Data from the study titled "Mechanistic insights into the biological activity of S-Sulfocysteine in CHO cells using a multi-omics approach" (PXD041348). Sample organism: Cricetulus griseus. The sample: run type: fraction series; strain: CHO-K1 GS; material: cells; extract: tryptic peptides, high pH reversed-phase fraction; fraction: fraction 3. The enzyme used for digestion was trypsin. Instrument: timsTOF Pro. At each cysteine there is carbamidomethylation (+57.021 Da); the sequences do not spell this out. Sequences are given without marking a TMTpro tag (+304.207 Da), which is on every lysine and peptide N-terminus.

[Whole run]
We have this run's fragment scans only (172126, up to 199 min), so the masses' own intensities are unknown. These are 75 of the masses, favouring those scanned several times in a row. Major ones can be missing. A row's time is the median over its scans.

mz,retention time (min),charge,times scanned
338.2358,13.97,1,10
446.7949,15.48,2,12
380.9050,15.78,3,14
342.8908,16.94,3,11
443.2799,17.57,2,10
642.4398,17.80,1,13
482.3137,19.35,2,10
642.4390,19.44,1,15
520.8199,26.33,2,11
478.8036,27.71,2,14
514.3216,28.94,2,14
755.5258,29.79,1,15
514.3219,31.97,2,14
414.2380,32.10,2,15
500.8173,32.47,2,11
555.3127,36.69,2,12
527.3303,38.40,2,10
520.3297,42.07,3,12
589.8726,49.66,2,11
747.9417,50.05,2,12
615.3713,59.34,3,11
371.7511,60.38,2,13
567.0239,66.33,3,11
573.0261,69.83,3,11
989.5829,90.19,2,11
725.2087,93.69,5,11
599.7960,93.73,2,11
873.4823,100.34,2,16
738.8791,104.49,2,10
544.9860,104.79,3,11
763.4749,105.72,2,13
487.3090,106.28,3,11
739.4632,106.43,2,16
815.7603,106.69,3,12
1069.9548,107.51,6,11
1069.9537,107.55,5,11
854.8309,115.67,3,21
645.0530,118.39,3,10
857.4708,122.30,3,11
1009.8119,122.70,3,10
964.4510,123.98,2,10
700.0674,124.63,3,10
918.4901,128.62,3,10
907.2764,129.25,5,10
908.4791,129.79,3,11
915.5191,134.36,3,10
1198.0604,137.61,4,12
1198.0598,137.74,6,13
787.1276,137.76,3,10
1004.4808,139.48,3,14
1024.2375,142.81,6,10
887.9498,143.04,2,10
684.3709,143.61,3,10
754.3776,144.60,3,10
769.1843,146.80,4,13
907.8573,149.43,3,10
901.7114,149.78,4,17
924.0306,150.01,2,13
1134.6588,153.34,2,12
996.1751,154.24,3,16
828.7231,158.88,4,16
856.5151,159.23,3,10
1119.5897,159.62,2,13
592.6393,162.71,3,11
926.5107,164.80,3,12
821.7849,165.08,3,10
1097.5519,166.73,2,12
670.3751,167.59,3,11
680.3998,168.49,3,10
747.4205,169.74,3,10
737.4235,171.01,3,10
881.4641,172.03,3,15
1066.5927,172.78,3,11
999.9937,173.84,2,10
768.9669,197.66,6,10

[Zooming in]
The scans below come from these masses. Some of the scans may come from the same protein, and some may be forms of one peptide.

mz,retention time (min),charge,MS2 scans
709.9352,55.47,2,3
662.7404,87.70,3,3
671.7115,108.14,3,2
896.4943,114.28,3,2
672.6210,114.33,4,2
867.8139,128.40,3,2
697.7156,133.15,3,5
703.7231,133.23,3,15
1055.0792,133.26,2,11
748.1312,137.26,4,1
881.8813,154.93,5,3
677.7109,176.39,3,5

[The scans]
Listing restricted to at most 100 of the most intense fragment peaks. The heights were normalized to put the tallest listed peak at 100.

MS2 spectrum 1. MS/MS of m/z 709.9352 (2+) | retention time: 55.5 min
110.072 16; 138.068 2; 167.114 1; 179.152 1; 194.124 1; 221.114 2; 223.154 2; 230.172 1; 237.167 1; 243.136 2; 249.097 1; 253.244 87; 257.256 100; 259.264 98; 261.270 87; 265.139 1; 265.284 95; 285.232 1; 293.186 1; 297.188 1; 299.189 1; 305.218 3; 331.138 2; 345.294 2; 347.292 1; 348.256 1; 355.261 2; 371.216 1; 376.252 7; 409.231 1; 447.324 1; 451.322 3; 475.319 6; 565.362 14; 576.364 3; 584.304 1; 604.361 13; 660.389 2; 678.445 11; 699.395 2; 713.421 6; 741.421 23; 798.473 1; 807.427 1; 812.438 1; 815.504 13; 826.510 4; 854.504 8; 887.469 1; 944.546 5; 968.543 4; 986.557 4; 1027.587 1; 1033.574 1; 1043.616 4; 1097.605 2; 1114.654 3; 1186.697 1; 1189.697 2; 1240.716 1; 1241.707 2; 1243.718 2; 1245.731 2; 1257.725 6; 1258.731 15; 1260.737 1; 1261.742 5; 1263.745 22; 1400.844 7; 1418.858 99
Rank 1: AVEHINK, very high
From: phosphopyruvate hydratase (LOC113830659, A0A9J7JD91)
Fragment ions: [(110.072, "immonium H"), (348.256, "a1"), (371.216, "b4^2"), (376.252, "b1"), (447.324, "a2"), (451.322, "y1"), (475.319, "b2"), (565.362, "y2"), (576.364, "a3"), (604.361, "b3"), (678.445, "y3"), (713.421, "a4"), (741.421, "b4"), (798.473, "y4-NH3"), (815.504, "y4"), (826.510, "a5"), (854.504, "b5"), (944.546, "y5"), (968.543, "b6"), (1043.616, "y6"), (1418.858, "precursor")]

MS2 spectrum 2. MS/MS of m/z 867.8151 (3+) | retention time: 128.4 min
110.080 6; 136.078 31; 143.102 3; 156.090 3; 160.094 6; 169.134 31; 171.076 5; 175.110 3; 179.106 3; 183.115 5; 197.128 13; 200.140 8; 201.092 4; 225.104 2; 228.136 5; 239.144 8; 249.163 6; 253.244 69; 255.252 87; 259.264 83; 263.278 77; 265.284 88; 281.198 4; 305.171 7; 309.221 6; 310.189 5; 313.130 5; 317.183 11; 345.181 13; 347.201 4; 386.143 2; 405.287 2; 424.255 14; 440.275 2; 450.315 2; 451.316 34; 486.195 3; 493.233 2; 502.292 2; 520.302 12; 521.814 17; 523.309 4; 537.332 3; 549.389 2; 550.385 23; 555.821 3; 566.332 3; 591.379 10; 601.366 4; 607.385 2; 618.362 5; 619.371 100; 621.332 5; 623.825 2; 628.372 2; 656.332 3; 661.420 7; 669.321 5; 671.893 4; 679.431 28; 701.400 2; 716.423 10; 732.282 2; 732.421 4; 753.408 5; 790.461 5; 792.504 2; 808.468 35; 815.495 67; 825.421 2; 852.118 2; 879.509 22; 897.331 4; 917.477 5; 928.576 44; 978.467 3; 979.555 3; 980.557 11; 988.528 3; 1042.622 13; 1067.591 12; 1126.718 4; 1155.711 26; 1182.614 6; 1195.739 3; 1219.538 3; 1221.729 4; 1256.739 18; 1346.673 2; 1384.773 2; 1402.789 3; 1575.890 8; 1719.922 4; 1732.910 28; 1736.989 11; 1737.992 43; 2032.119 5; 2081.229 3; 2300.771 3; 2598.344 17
Rank 1: QSVPVINITYDSTAEEVK, very high
From: Epidermal growth factor receptor kinase substrate 8 (H671_8g19417, A0A061I028)
Fragment ions: [(136.078, "immonium Y"), (424.255, "int(PVIN)"), (451.316, "y1"), (502.292, "b2-H2O"), (520.302, "b2"), (550.385, "y2"), (591.379, "a3"), (601.366, "b3-H2O"), (619.371, "b3"), (661.420, "y3-H2O"), (679.431, "y3"), (716.423, "b4"), (790.461, "y4-H2O"), (808.468, "y4"), (815.495, "b5"), (879.509, "y5"), (928.576, "b6"), (980.557, "y6"), (1042.622, "b7"), (1067.591, "y7"), (1155.711, "b8"), (1182.614, "y8"), (1256.739, "b9"), (1402.789, "b10-NH3")]

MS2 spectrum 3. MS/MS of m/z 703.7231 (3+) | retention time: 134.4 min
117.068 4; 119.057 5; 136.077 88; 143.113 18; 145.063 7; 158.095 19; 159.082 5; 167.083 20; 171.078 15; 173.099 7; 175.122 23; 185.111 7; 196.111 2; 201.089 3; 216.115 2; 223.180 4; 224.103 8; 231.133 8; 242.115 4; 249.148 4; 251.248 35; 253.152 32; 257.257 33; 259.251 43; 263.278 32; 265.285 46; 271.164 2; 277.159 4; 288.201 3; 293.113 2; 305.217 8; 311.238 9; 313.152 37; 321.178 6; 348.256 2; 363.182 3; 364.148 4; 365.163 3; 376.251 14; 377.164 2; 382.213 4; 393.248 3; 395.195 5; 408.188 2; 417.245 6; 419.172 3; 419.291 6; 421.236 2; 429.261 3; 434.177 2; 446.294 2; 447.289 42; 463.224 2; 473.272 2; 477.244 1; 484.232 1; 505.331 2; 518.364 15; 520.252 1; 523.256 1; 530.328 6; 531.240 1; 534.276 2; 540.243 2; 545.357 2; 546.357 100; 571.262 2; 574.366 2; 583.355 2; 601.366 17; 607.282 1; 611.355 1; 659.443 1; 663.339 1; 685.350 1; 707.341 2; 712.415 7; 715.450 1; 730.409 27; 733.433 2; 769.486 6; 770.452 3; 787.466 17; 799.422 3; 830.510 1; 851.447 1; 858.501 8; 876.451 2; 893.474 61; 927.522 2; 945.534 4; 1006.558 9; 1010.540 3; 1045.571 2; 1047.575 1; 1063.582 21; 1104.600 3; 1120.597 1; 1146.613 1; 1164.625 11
Rank 1: AAVPSGASTGIYEALELR, very high
From: phosphopyruvate hydratase (LOC113830659, A0A9J7JD91)
Fragment ions: [(136.077, "immonium Y"), (158.095, "y1-NH3"), (175.122, "y1"), (201.089, "int(EA)"), (224.103, "int(PSG-H2O)"), (242.115, "int(PSG)"), (288.201, "y2"), (293.113, "int(YE)"), (305.217, "intact tag"), (313.152, "int(PSGA)"), (348.256, "a1"), (364.148, "int(YEA)"), (376.251, "b1"), (417.245, "y3"), (419.291, "a2"), (447.289, "b2"), (518.364, "a3"), (530.328, "y4"), (546.357, "b3"), (583.355, "y5-H2O"), (601.366, "y5"), (730.409, "y6"), (787.466, "b6"), (830.510, "a7"), (858.501, "b7"), (876.451, "y7-NH3"), (893.474, "y7"), (927.522, "b8-H2O"), (945.534, "b8"), (1006.558, "y8"), (1045.571, "y9-H2O"), (1063.582, "y9"), (1146.613, "y10-H2O"), (1164.625, "y10")]

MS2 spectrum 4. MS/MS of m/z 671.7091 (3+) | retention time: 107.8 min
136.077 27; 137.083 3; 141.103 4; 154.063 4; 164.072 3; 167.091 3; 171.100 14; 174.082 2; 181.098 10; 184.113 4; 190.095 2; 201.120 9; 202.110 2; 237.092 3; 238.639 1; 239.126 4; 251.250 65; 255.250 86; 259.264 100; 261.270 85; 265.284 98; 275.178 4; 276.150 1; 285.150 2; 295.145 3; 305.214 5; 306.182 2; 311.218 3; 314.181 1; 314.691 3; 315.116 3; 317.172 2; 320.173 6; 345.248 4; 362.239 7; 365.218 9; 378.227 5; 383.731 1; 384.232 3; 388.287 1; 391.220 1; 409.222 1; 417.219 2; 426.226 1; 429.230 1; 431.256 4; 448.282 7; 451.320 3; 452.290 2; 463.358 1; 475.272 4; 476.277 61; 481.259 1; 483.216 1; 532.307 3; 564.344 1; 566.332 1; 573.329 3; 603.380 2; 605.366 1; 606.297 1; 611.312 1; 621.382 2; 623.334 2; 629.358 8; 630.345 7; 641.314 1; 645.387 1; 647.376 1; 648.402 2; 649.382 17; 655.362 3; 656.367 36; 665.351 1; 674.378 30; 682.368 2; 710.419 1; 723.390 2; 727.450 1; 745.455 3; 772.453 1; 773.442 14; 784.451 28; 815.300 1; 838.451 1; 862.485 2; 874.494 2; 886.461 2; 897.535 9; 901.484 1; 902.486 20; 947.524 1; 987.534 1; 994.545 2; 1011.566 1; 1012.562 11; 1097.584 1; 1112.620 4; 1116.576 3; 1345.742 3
Rank 1: GNPTVEVDLYT[-18.0106]SK, low or GNPTVEVDLYTS[-18.0106]K, very low
From: phosphopyruvate hydratase (LOC113830659, A0A9J7JD91)
Fragment ions for the leading candidate: [(136.077, "immonium Y"), (305.214, "intact tag"), (362.239, "b1"), (429.230, "int(TVEV)"), (448.282, "a2"), (451.320, "y1"), (476.277, "b2"), (573.329, "b3"), (603.380, "y3-H2O"), (621.382, "y3"), (641.314, "int(PTVEVD)"), (656.367, "b4-H2O"), (674.378, "b4"), (745.455, "a5"), (773.442, "b5"), (784.451, "y4"), (874.494, "a6"), (897.535, "y5"), (902.486, "b6"), (994.545, "y6-H2O"), (1012.562, "y6"), (1116.576, "b8")]

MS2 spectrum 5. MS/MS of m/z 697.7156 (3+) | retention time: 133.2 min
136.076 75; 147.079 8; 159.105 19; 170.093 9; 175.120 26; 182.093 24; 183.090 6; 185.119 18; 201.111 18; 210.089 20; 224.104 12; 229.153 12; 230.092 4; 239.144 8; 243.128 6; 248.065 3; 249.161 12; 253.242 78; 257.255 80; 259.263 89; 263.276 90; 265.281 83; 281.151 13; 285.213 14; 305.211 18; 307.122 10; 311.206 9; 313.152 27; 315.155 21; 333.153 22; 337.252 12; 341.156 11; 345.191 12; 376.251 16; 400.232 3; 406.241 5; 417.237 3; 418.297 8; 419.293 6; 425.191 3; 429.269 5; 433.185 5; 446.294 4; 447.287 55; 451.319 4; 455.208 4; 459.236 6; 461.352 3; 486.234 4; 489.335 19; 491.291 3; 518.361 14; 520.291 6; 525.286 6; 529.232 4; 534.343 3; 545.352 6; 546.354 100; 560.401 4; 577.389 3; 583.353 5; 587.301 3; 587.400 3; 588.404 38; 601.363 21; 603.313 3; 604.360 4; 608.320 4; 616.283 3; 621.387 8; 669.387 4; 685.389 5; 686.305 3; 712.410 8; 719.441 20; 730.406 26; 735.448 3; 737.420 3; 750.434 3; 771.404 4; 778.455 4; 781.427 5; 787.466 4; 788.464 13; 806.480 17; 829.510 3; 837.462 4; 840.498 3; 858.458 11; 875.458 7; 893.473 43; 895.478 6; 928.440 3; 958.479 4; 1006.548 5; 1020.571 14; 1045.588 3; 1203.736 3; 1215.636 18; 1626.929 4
Relative to scan 3, the neutral mass is about 18.02 Da lighter. The peaks in common include that scan's b2, b3, b6, y1, y5, y6, y7 and y8.
Rank 1: AAVPSGAST[-18.0106]GIYEALELR, low or AAVPSGAS[-18.0106]TGIYEALELR, very low
From: phosphopyruvate hydratase (LOC113830659, A0A9J7JD91)
Fragment ions for the leading candidate: [(136.076, "immonium Y"), (175.120, "y1"), (305.211, "intact tag"), (313.152, "int(PSGA)"), (376.251, "b1"), (419.293, "a2"), (447.287, "b2"), (518.361, "a3"), (546.354, "b3"), (583.353, "y5-H2O"), (601.363, "y5"), (608.320, "y11-H2O^2"), (712.410, "y6-H2O"), (730.406, "y6"), (787.466, "b6"), (840.498, "b7-H2O"), (858.458, "y17^2"), (875.458, "y7-H2O"), (893.473, "y7"), (1006.548, "y8"), (1215.636, "y11-H2O")]

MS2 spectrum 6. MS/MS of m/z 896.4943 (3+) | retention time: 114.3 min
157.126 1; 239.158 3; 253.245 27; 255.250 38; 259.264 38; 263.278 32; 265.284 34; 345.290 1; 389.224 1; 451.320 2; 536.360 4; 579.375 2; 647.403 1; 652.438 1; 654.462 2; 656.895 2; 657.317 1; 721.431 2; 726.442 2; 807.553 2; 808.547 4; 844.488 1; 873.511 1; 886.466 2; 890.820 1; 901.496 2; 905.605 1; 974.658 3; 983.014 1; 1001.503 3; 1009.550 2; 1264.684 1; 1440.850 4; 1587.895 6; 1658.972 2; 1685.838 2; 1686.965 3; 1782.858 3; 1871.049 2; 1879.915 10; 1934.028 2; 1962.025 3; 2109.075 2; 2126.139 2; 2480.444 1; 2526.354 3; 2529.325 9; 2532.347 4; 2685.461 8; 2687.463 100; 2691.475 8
Rank 1: AKPPPPDEFVDCFQK, high
From: Epidermal growth factor receptor kinase substrate 8 (H671_8g19417, A0A061I028)
Fragment ions: [(451.320, "y1"), (579.375, "y2"), (647.403, "b7-H2O^2"), (726.442, "y3"), (808.547, "b2"), (886.466, "y4"), (890.820, "precursor-NH3^3"), (901.496, "b11^2"), (905.605, "b3"), (1001.503, "y5"), (1440.850, "b8"), (1587.895, "b9"), (1658.972, "a10"), (1686.965, "b10"), (1782.858, "y12"), (1879.915, "y13"), (1934.028, "a12"), (1962.025, "b12"), (2109.075, "b13"), (2687.463, "precursor")]

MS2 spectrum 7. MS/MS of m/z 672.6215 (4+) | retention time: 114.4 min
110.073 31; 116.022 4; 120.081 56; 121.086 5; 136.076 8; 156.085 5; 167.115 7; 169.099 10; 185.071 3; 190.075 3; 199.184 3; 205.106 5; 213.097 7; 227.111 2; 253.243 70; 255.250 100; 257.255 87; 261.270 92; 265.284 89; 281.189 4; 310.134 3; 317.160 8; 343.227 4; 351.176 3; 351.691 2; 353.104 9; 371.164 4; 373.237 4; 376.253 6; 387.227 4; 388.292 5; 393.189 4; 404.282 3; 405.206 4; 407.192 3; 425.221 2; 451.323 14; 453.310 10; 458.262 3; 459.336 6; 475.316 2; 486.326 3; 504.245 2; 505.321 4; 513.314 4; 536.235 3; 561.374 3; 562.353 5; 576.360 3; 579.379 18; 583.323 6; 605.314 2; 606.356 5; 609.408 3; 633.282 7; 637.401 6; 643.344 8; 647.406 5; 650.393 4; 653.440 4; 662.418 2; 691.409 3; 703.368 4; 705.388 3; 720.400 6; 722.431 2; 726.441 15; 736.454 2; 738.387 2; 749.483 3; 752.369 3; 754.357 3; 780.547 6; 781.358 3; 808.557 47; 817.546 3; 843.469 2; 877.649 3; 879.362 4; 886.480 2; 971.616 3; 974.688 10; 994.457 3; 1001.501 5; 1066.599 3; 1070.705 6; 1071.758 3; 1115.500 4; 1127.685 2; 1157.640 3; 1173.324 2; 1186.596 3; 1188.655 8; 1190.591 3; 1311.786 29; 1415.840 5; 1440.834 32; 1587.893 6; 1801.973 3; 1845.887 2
Same neutral mass as scan 6, at another charge and at about the same time. The peaks in common include scan 6's b2, b8, b9, y1, y2, y3, y4 and y5.
Rank 1: AKPPPPDEFVDCFQK, very high
From: Epidermal growth factor receptor kinase substrate 8 (H671_8g19417, A0A061I028)
Fragment ions: [(120.081, "immonium F"), (121.086, "immonium F iso1"), (376.253, "b1"), (407.192, "int(PPPD)"), (451.323, "y1"), (453.310, "b3^2"), (504.245, "int(PPPPD)"), (536.235, "int(PPPDE)"), (562.353, "y2-NH3"), (579.379, "y2"), (647.406, "b7-H2O^2"), (726.441, "y3"), (780.547, "a2"), (808.557, "b2"), (886.480, "y4"), (1001.501, "y5"), (1311.786, "b7"), (1440.834, "b8"), (1587.893, "b9"), (1801.973, "b11")]

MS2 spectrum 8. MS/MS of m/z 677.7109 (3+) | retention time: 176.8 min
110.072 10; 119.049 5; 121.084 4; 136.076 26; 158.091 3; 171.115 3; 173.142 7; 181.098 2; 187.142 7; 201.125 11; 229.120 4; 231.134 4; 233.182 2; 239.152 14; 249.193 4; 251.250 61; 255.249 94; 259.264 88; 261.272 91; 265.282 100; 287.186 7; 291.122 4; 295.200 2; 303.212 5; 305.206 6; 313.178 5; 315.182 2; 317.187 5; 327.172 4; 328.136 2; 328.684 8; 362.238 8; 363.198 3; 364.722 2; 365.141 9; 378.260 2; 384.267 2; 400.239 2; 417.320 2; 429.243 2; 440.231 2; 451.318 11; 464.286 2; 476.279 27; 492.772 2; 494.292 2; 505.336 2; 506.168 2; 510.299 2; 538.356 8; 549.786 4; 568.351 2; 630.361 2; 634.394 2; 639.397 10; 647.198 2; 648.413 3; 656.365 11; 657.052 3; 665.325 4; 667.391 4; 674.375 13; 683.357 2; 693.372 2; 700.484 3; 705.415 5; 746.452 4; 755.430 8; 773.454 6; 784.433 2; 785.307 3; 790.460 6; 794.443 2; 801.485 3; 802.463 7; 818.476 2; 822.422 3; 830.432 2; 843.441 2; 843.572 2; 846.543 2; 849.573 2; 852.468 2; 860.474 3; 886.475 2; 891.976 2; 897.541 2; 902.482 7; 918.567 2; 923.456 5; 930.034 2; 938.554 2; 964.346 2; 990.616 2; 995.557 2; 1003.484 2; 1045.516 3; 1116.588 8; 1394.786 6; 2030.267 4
Rank 1: GNPTVEVDLYTSK, very high
From: phosphopyruvate hydratase (LOC113830659, A0A9J7JD91)
Fragment ions: [(136.076, "immonium Y"), (362.238, "b1"), (451.318, "y1"), (476.279, "b2"), (538.356, "y2"), (639.397, "y3"), (656.365, "b4-H2O"), (674.375, "b4"), (755.430, "b5-H2O"), (773.454, "b5"), (802.463, "y4"), (897.541, "y5-H2O"), (902.482, "b6"), (1116.588, "b8")]

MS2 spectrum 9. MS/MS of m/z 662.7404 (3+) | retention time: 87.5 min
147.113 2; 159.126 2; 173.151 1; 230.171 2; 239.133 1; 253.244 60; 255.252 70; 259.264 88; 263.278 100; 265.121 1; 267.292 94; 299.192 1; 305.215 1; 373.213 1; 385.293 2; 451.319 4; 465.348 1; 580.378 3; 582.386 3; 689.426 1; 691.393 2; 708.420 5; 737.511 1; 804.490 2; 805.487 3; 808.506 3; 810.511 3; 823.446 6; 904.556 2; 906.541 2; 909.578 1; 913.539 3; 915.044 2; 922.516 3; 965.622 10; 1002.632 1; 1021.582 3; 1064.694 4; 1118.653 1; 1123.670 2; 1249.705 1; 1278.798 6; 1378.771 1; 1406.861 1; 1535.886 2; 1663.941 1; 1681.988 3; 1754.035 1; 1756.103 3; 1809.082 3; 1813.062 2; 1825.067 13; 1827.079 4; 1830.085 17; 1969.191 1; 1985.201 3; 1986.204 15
Rank 1: KLDVVDQEK, high
From: phosphopyruvate hydratase (LOC113830659, A0A9J7JD91)
Fragment ions: [(305.215, "intact tag"), (451.319, "y1"), (582.386, "b5^2"), (691.393, "y3-NH3"), (708.420, "y3"), (737.511, "b1"), (823.446, "y4"), (922.516, "y5"), (965.622, "b3"), (1021.582, "y6"), (1064.694, "b4"), (1249.705, "y8"), (1278.798, "b6"), (1406.861, "b7"), (1535.886, "b8"), (1986.204, "precursor")]

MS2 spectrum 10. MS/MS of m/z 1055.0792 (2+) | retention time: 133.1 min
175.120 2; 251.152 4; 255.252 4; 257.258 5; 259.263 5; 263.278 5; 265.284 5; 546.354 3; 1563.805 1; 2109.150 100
Rank 1: AAVPSGASTGIYEALELR, low
From: phosphopyruvate hydratase (LOC113830659, A0A9J7JD91), if the peptide is right
Fragment ions: [(175.120, "y1"), (546.354, "b3"), (1563.805, "y15"), (2109.150, "precursor")]

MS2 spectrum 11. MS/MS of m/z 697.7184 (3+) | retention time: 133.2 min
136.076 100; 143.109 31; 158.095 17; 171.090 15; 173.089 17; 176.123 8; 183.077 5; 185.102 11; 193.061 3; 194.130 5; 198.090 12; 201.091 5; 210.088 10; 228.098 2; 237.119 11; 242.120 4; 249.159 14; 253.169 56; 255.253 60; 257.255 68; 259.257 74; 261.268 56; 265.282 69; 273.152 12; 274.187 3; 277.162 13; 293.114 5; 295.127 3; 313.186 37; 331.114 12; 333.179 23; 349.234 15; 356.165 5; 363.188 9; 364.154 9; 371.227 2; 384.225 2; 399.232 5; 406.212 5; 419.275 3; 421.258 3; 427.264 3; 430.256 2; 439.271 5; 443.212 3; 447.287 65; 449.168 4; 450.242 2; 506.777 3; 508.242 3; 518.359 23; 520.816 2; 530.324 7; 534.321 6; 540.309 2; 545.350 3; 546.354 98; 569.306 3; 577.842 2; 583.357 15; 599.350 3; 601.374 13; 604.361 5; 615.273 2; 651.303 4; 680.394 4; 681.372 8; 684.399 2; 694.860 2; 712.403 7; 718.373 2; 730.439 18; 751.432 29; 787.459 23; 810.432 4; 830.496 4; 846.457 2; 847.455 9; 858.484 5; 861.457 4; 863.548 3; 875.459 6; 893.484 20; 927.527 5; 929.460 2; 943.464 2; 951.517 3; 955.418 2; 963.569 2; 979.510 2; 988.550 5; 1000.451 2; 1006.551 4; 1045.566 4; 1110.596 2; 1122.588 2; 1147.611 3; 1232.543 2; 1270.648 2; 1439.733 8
Rank 1: unknown

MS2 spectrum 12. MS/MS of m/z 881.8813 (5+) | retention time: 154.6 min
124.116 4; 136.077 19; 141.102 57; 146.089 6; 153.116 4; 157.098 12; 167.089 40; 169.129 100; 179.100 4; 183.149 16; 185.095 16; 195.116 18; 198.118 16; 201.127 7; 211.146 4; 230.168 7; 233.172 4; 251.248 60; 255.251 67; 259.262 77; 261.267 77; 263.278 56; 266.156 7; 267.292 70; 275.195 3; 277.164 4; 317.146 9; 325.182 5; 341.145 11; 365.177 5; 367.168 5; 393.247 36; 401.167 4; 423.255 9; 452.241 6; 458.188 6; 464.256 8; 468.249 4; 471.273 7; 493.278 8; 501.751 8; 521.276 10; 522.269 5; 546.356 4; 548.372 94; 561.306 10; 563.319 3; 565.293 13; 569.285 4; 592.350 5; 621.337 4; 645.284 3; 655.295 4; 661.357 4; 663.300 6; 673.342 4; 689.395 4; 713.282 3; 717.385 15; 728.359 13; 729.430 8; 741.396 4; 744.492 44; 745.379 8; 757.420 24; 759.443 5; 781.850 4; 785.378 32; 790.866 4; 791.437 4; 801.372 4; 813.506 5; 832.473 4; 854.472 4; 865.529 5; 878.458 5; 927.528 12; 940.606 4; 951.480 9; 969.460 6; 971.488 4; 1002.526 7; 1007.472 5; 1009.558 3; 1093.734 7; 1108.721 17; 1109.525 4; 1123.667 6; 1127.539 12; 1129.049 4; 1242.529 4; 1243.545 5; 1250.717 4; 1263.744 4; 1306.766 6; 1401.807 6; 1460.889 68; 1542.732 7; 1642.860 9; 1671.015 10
Rank 1: MEYGPSSADTPSAPSPPPTPAPVPVPLPPSAPAPVPVPK, high
From: Epidermal growth factor receptor kinase substrate 8 (H671_8g19417, A0A061I028)
Fragment ions: [(136.077, "immonium Y"), (393.247, "int(PVPV)"), (401.167, "int(DTPS)"), (458.188, "int(PSSAD)"), (548.372, "y2"), (561.306, "int(PPPTPA)"), (563.319, "int(PTPAPV)"), (565.293, "b2"), (728.359, "b3"), (744.492, "y4"), (785.378, "b4"), (878.458, "precursor-NH3^5"), (940.606, "y6"), (969.460, "b6"), (1108.721, "y8"), (1109.525, "b8-H2O"), (1127.539, "b8"), (1263.744, "y23^2"), (1460.889, "y12"), (1671.015, "y14")]

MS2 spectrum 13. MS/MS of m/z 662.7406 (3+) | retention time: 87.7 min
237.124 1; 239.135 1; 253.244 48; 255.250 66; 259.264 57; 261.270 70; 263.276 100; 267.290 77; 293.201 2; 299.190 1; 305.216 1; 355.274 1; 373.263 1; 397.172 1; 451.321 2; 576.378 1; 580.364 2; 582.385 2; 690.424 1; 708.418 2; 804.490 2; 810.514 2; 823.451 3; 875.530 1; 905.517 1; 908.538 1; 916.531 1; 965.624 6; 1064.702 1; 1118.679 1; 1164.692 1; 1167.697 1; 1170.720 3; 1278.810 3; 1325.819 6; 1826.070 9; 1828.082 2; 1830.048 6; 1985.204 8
Same precursor as scan 9 and at about the same time. Shared peaks include scan 9's b3, b4, b5^2, b6, y1, y3 and y4.
Rank 1: KLDVVDQEK, high
From: phosphopyruvate hydratase (LOC113830659, A0A9J7JD91)
Fragment ions: [(305.216, "intact tag"), (451.321, "y1"), (580.364, "y2"), (582.385, "b5^2"), (690.424, "y3-H2O"), (708.418, "y3"), (823.451, "y4"), (965.624, "b3"), (1064.702, "b4"), (1278.810, "b6")]

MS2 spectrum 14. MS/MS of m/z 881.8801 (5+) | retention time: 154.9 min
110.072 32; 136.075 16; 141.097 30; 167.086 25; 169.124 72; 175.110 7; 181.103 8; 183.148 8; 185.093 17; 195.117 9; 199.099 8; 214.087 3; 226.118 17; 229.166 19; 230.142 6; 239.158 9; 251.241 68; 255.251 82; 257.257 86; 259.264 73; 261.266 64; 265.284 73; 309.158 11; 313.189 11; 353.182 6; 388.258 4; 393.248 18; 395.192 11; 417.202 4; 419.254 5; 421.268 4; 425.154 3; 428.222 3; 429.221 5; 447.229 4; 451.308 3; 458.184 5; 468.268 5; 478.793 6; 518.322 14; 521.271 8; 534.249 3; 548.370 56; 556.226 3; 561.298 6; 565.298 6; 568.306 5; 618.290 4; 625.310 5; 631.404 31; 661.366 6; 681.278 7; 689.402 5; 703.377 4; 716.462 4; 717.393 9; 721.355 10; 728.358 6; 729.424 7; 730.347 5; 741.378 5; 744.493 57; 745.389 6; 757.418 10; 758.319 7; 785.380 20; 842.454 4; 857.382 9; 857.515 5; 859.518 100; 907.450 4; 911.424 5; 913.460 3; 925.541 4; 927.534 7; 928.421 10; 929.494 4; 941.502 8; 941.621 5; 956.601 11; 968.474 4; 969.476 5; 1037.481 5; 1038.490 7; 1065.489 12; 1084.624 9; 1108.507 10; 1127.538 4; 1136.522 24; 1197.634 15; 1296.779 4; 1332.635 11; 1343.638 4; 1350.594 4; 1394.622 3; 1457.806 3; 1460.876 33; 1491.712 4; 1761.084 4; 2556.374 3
The same precursor as scan 12 and at about the same time. Recurring here: that scan's b2, b3, b4, b6, b8, y2, y4 and y12.
Rank 1: MEYGPSSADTPSAPSPPPTPAPVPVPLPPSAPAPVPVPK, low
From: Epidermal growth factor receptor kinase substrate 8 (H671_8g19417, A0A061I028), if the peptide is right
Fragment ions: [(136.075, "immonium Y"), (548.370, "y2"), (565.298, "b2"), (728.358, "b3"), (744.493, "y4"), (785.380, "b4"), (969.476, "b6"), (1038.490, "b7-H2O"), (1127.538, "b8"), (1460.876, "y12")]

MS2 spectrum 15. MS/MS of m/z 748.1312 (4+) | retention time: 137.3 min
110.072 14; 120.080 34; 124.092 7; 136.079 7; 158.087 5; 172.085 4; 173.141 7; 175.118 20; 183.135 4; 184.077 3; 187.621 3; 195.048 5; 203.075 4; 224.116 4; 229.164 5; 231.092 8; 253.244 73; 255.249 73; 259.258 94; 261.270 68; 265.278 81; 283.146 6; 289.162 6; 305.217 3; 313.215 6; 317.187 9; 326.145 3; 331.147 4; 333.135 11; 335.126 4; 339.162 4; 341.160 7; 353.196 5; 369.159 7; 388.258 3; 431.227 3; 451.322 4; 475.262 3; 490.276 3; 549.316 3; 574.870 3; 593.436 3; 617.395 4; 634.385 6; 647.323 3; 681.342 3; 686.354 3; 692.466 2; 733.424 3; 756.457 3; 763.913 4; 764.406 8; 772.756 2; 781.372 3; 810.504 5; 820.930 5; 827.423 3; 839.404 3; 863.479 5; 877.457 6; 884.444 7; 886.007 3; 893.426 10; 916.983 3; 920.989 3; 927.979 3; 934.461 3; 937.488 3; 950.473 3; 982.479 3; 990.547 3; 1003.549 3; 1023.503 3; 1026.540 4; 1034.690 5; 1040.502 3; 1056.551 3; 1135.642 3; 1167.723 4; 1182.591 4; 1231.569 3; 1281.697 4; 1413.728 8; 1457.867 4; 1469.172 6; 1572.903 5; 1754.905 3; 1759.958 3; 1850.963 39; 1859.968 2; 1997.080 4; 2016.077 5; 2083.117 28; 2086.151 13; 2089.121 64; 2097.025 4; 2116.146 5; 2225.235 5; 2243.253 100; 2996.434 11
Rank 1: NASGDSGFVPNNIMDIVRPPESGVGR, high
From: Epidermal growth factor receptor kinase substrate 8 (H671_8g19417, A0A061I028)
Fragment ions: [(120.080, "immonium F"), (175.118, "y1"), (305.217, "intact tag"), (475.262, "y5"), (877.457, "y16^2"), (893.426, "b7"), (916.983, "y17-H2O^2"), (937.488, "y9-NH3"), (1040.502, "b8"), (1281.697, "y12"), (1850.963, "y17")]

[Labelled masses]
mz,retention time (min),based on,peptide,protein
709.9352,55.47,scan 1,AVEHINK,phosphopyruvate hydratase (A0A9J7JD91)
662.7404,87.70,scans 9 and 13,KLDVVDQEK,phosphopyruvate hydratase (A0A9J7JD91)
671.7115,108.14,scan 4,GNPTVEVDLYT[-18.0106]SK (site uncertain),phosphopyruvate hydratase (A0A9J7JD91)
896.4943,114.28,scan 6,AKPPPPDEFVDCFQK,Epidermal growth factor receptor kinase substrate 8 (A0A061I028)
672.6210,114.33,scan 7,AKPPPPDEFVDCFQK,Epidermal growth factor receptor kinase substrate 8 (A0A061I028)
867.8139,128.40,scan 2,QSVPVINITYDSTAEEVK,Epidermal growth factor receptor kinase substrate 8 (A0A061I028)
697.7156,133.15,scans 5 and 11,AAVPSGAST[-18.0106]GIYEALELR (site uncertain),phosphopyruvate hydratase (A0A9J7JD91)
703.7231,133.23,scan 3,AAVPSGASTGIYEALELR,phosphopyruvate hydratase (A0A9J7JD91)
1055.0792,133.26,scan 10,AAVPSGASTGIYEALELR (uncertain),"phosphopyruvate hydratase (A0A9J7JD91), if the peptide is right"
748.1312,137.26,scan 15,NASGDSGFVPNNIMDIVRPPESGVGR,Epidermal growth factor receptor kinase substrate 8 (A0A061I028)
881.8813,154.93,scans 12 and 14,MEYGPSSADTPSAPSPPPTPAPVPVPLPPSAPAPVPVPK,Epidermal growth factor receptor kinase substrate 8 (A0A061I028)
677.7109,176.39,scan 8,GNPTVEVDLYTSK,phosphopyruvate hydratase (A0A9J7JD91)

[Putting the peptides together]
- Scans 1, 3, 4, 5, 8, 9 and 13: 4 peptides of phosphopyruvate hydratase (LOC113830659, A0A9J7JD91). These scans cover residues 16-28, 33-50, 65-71 and 81-89 of its 434 residues. Scan 10 may belong here too.
- Scans 2, 6, 7, 12 and 15: 4 peptides of Epidermal growth factor receptor kinase substrate 8 (H671_8g19417, A0A061I028). These scans cover residues 322-336, 573-598, 612-650 and 715-732 of its 823 residues. Scan 14 may belong here too.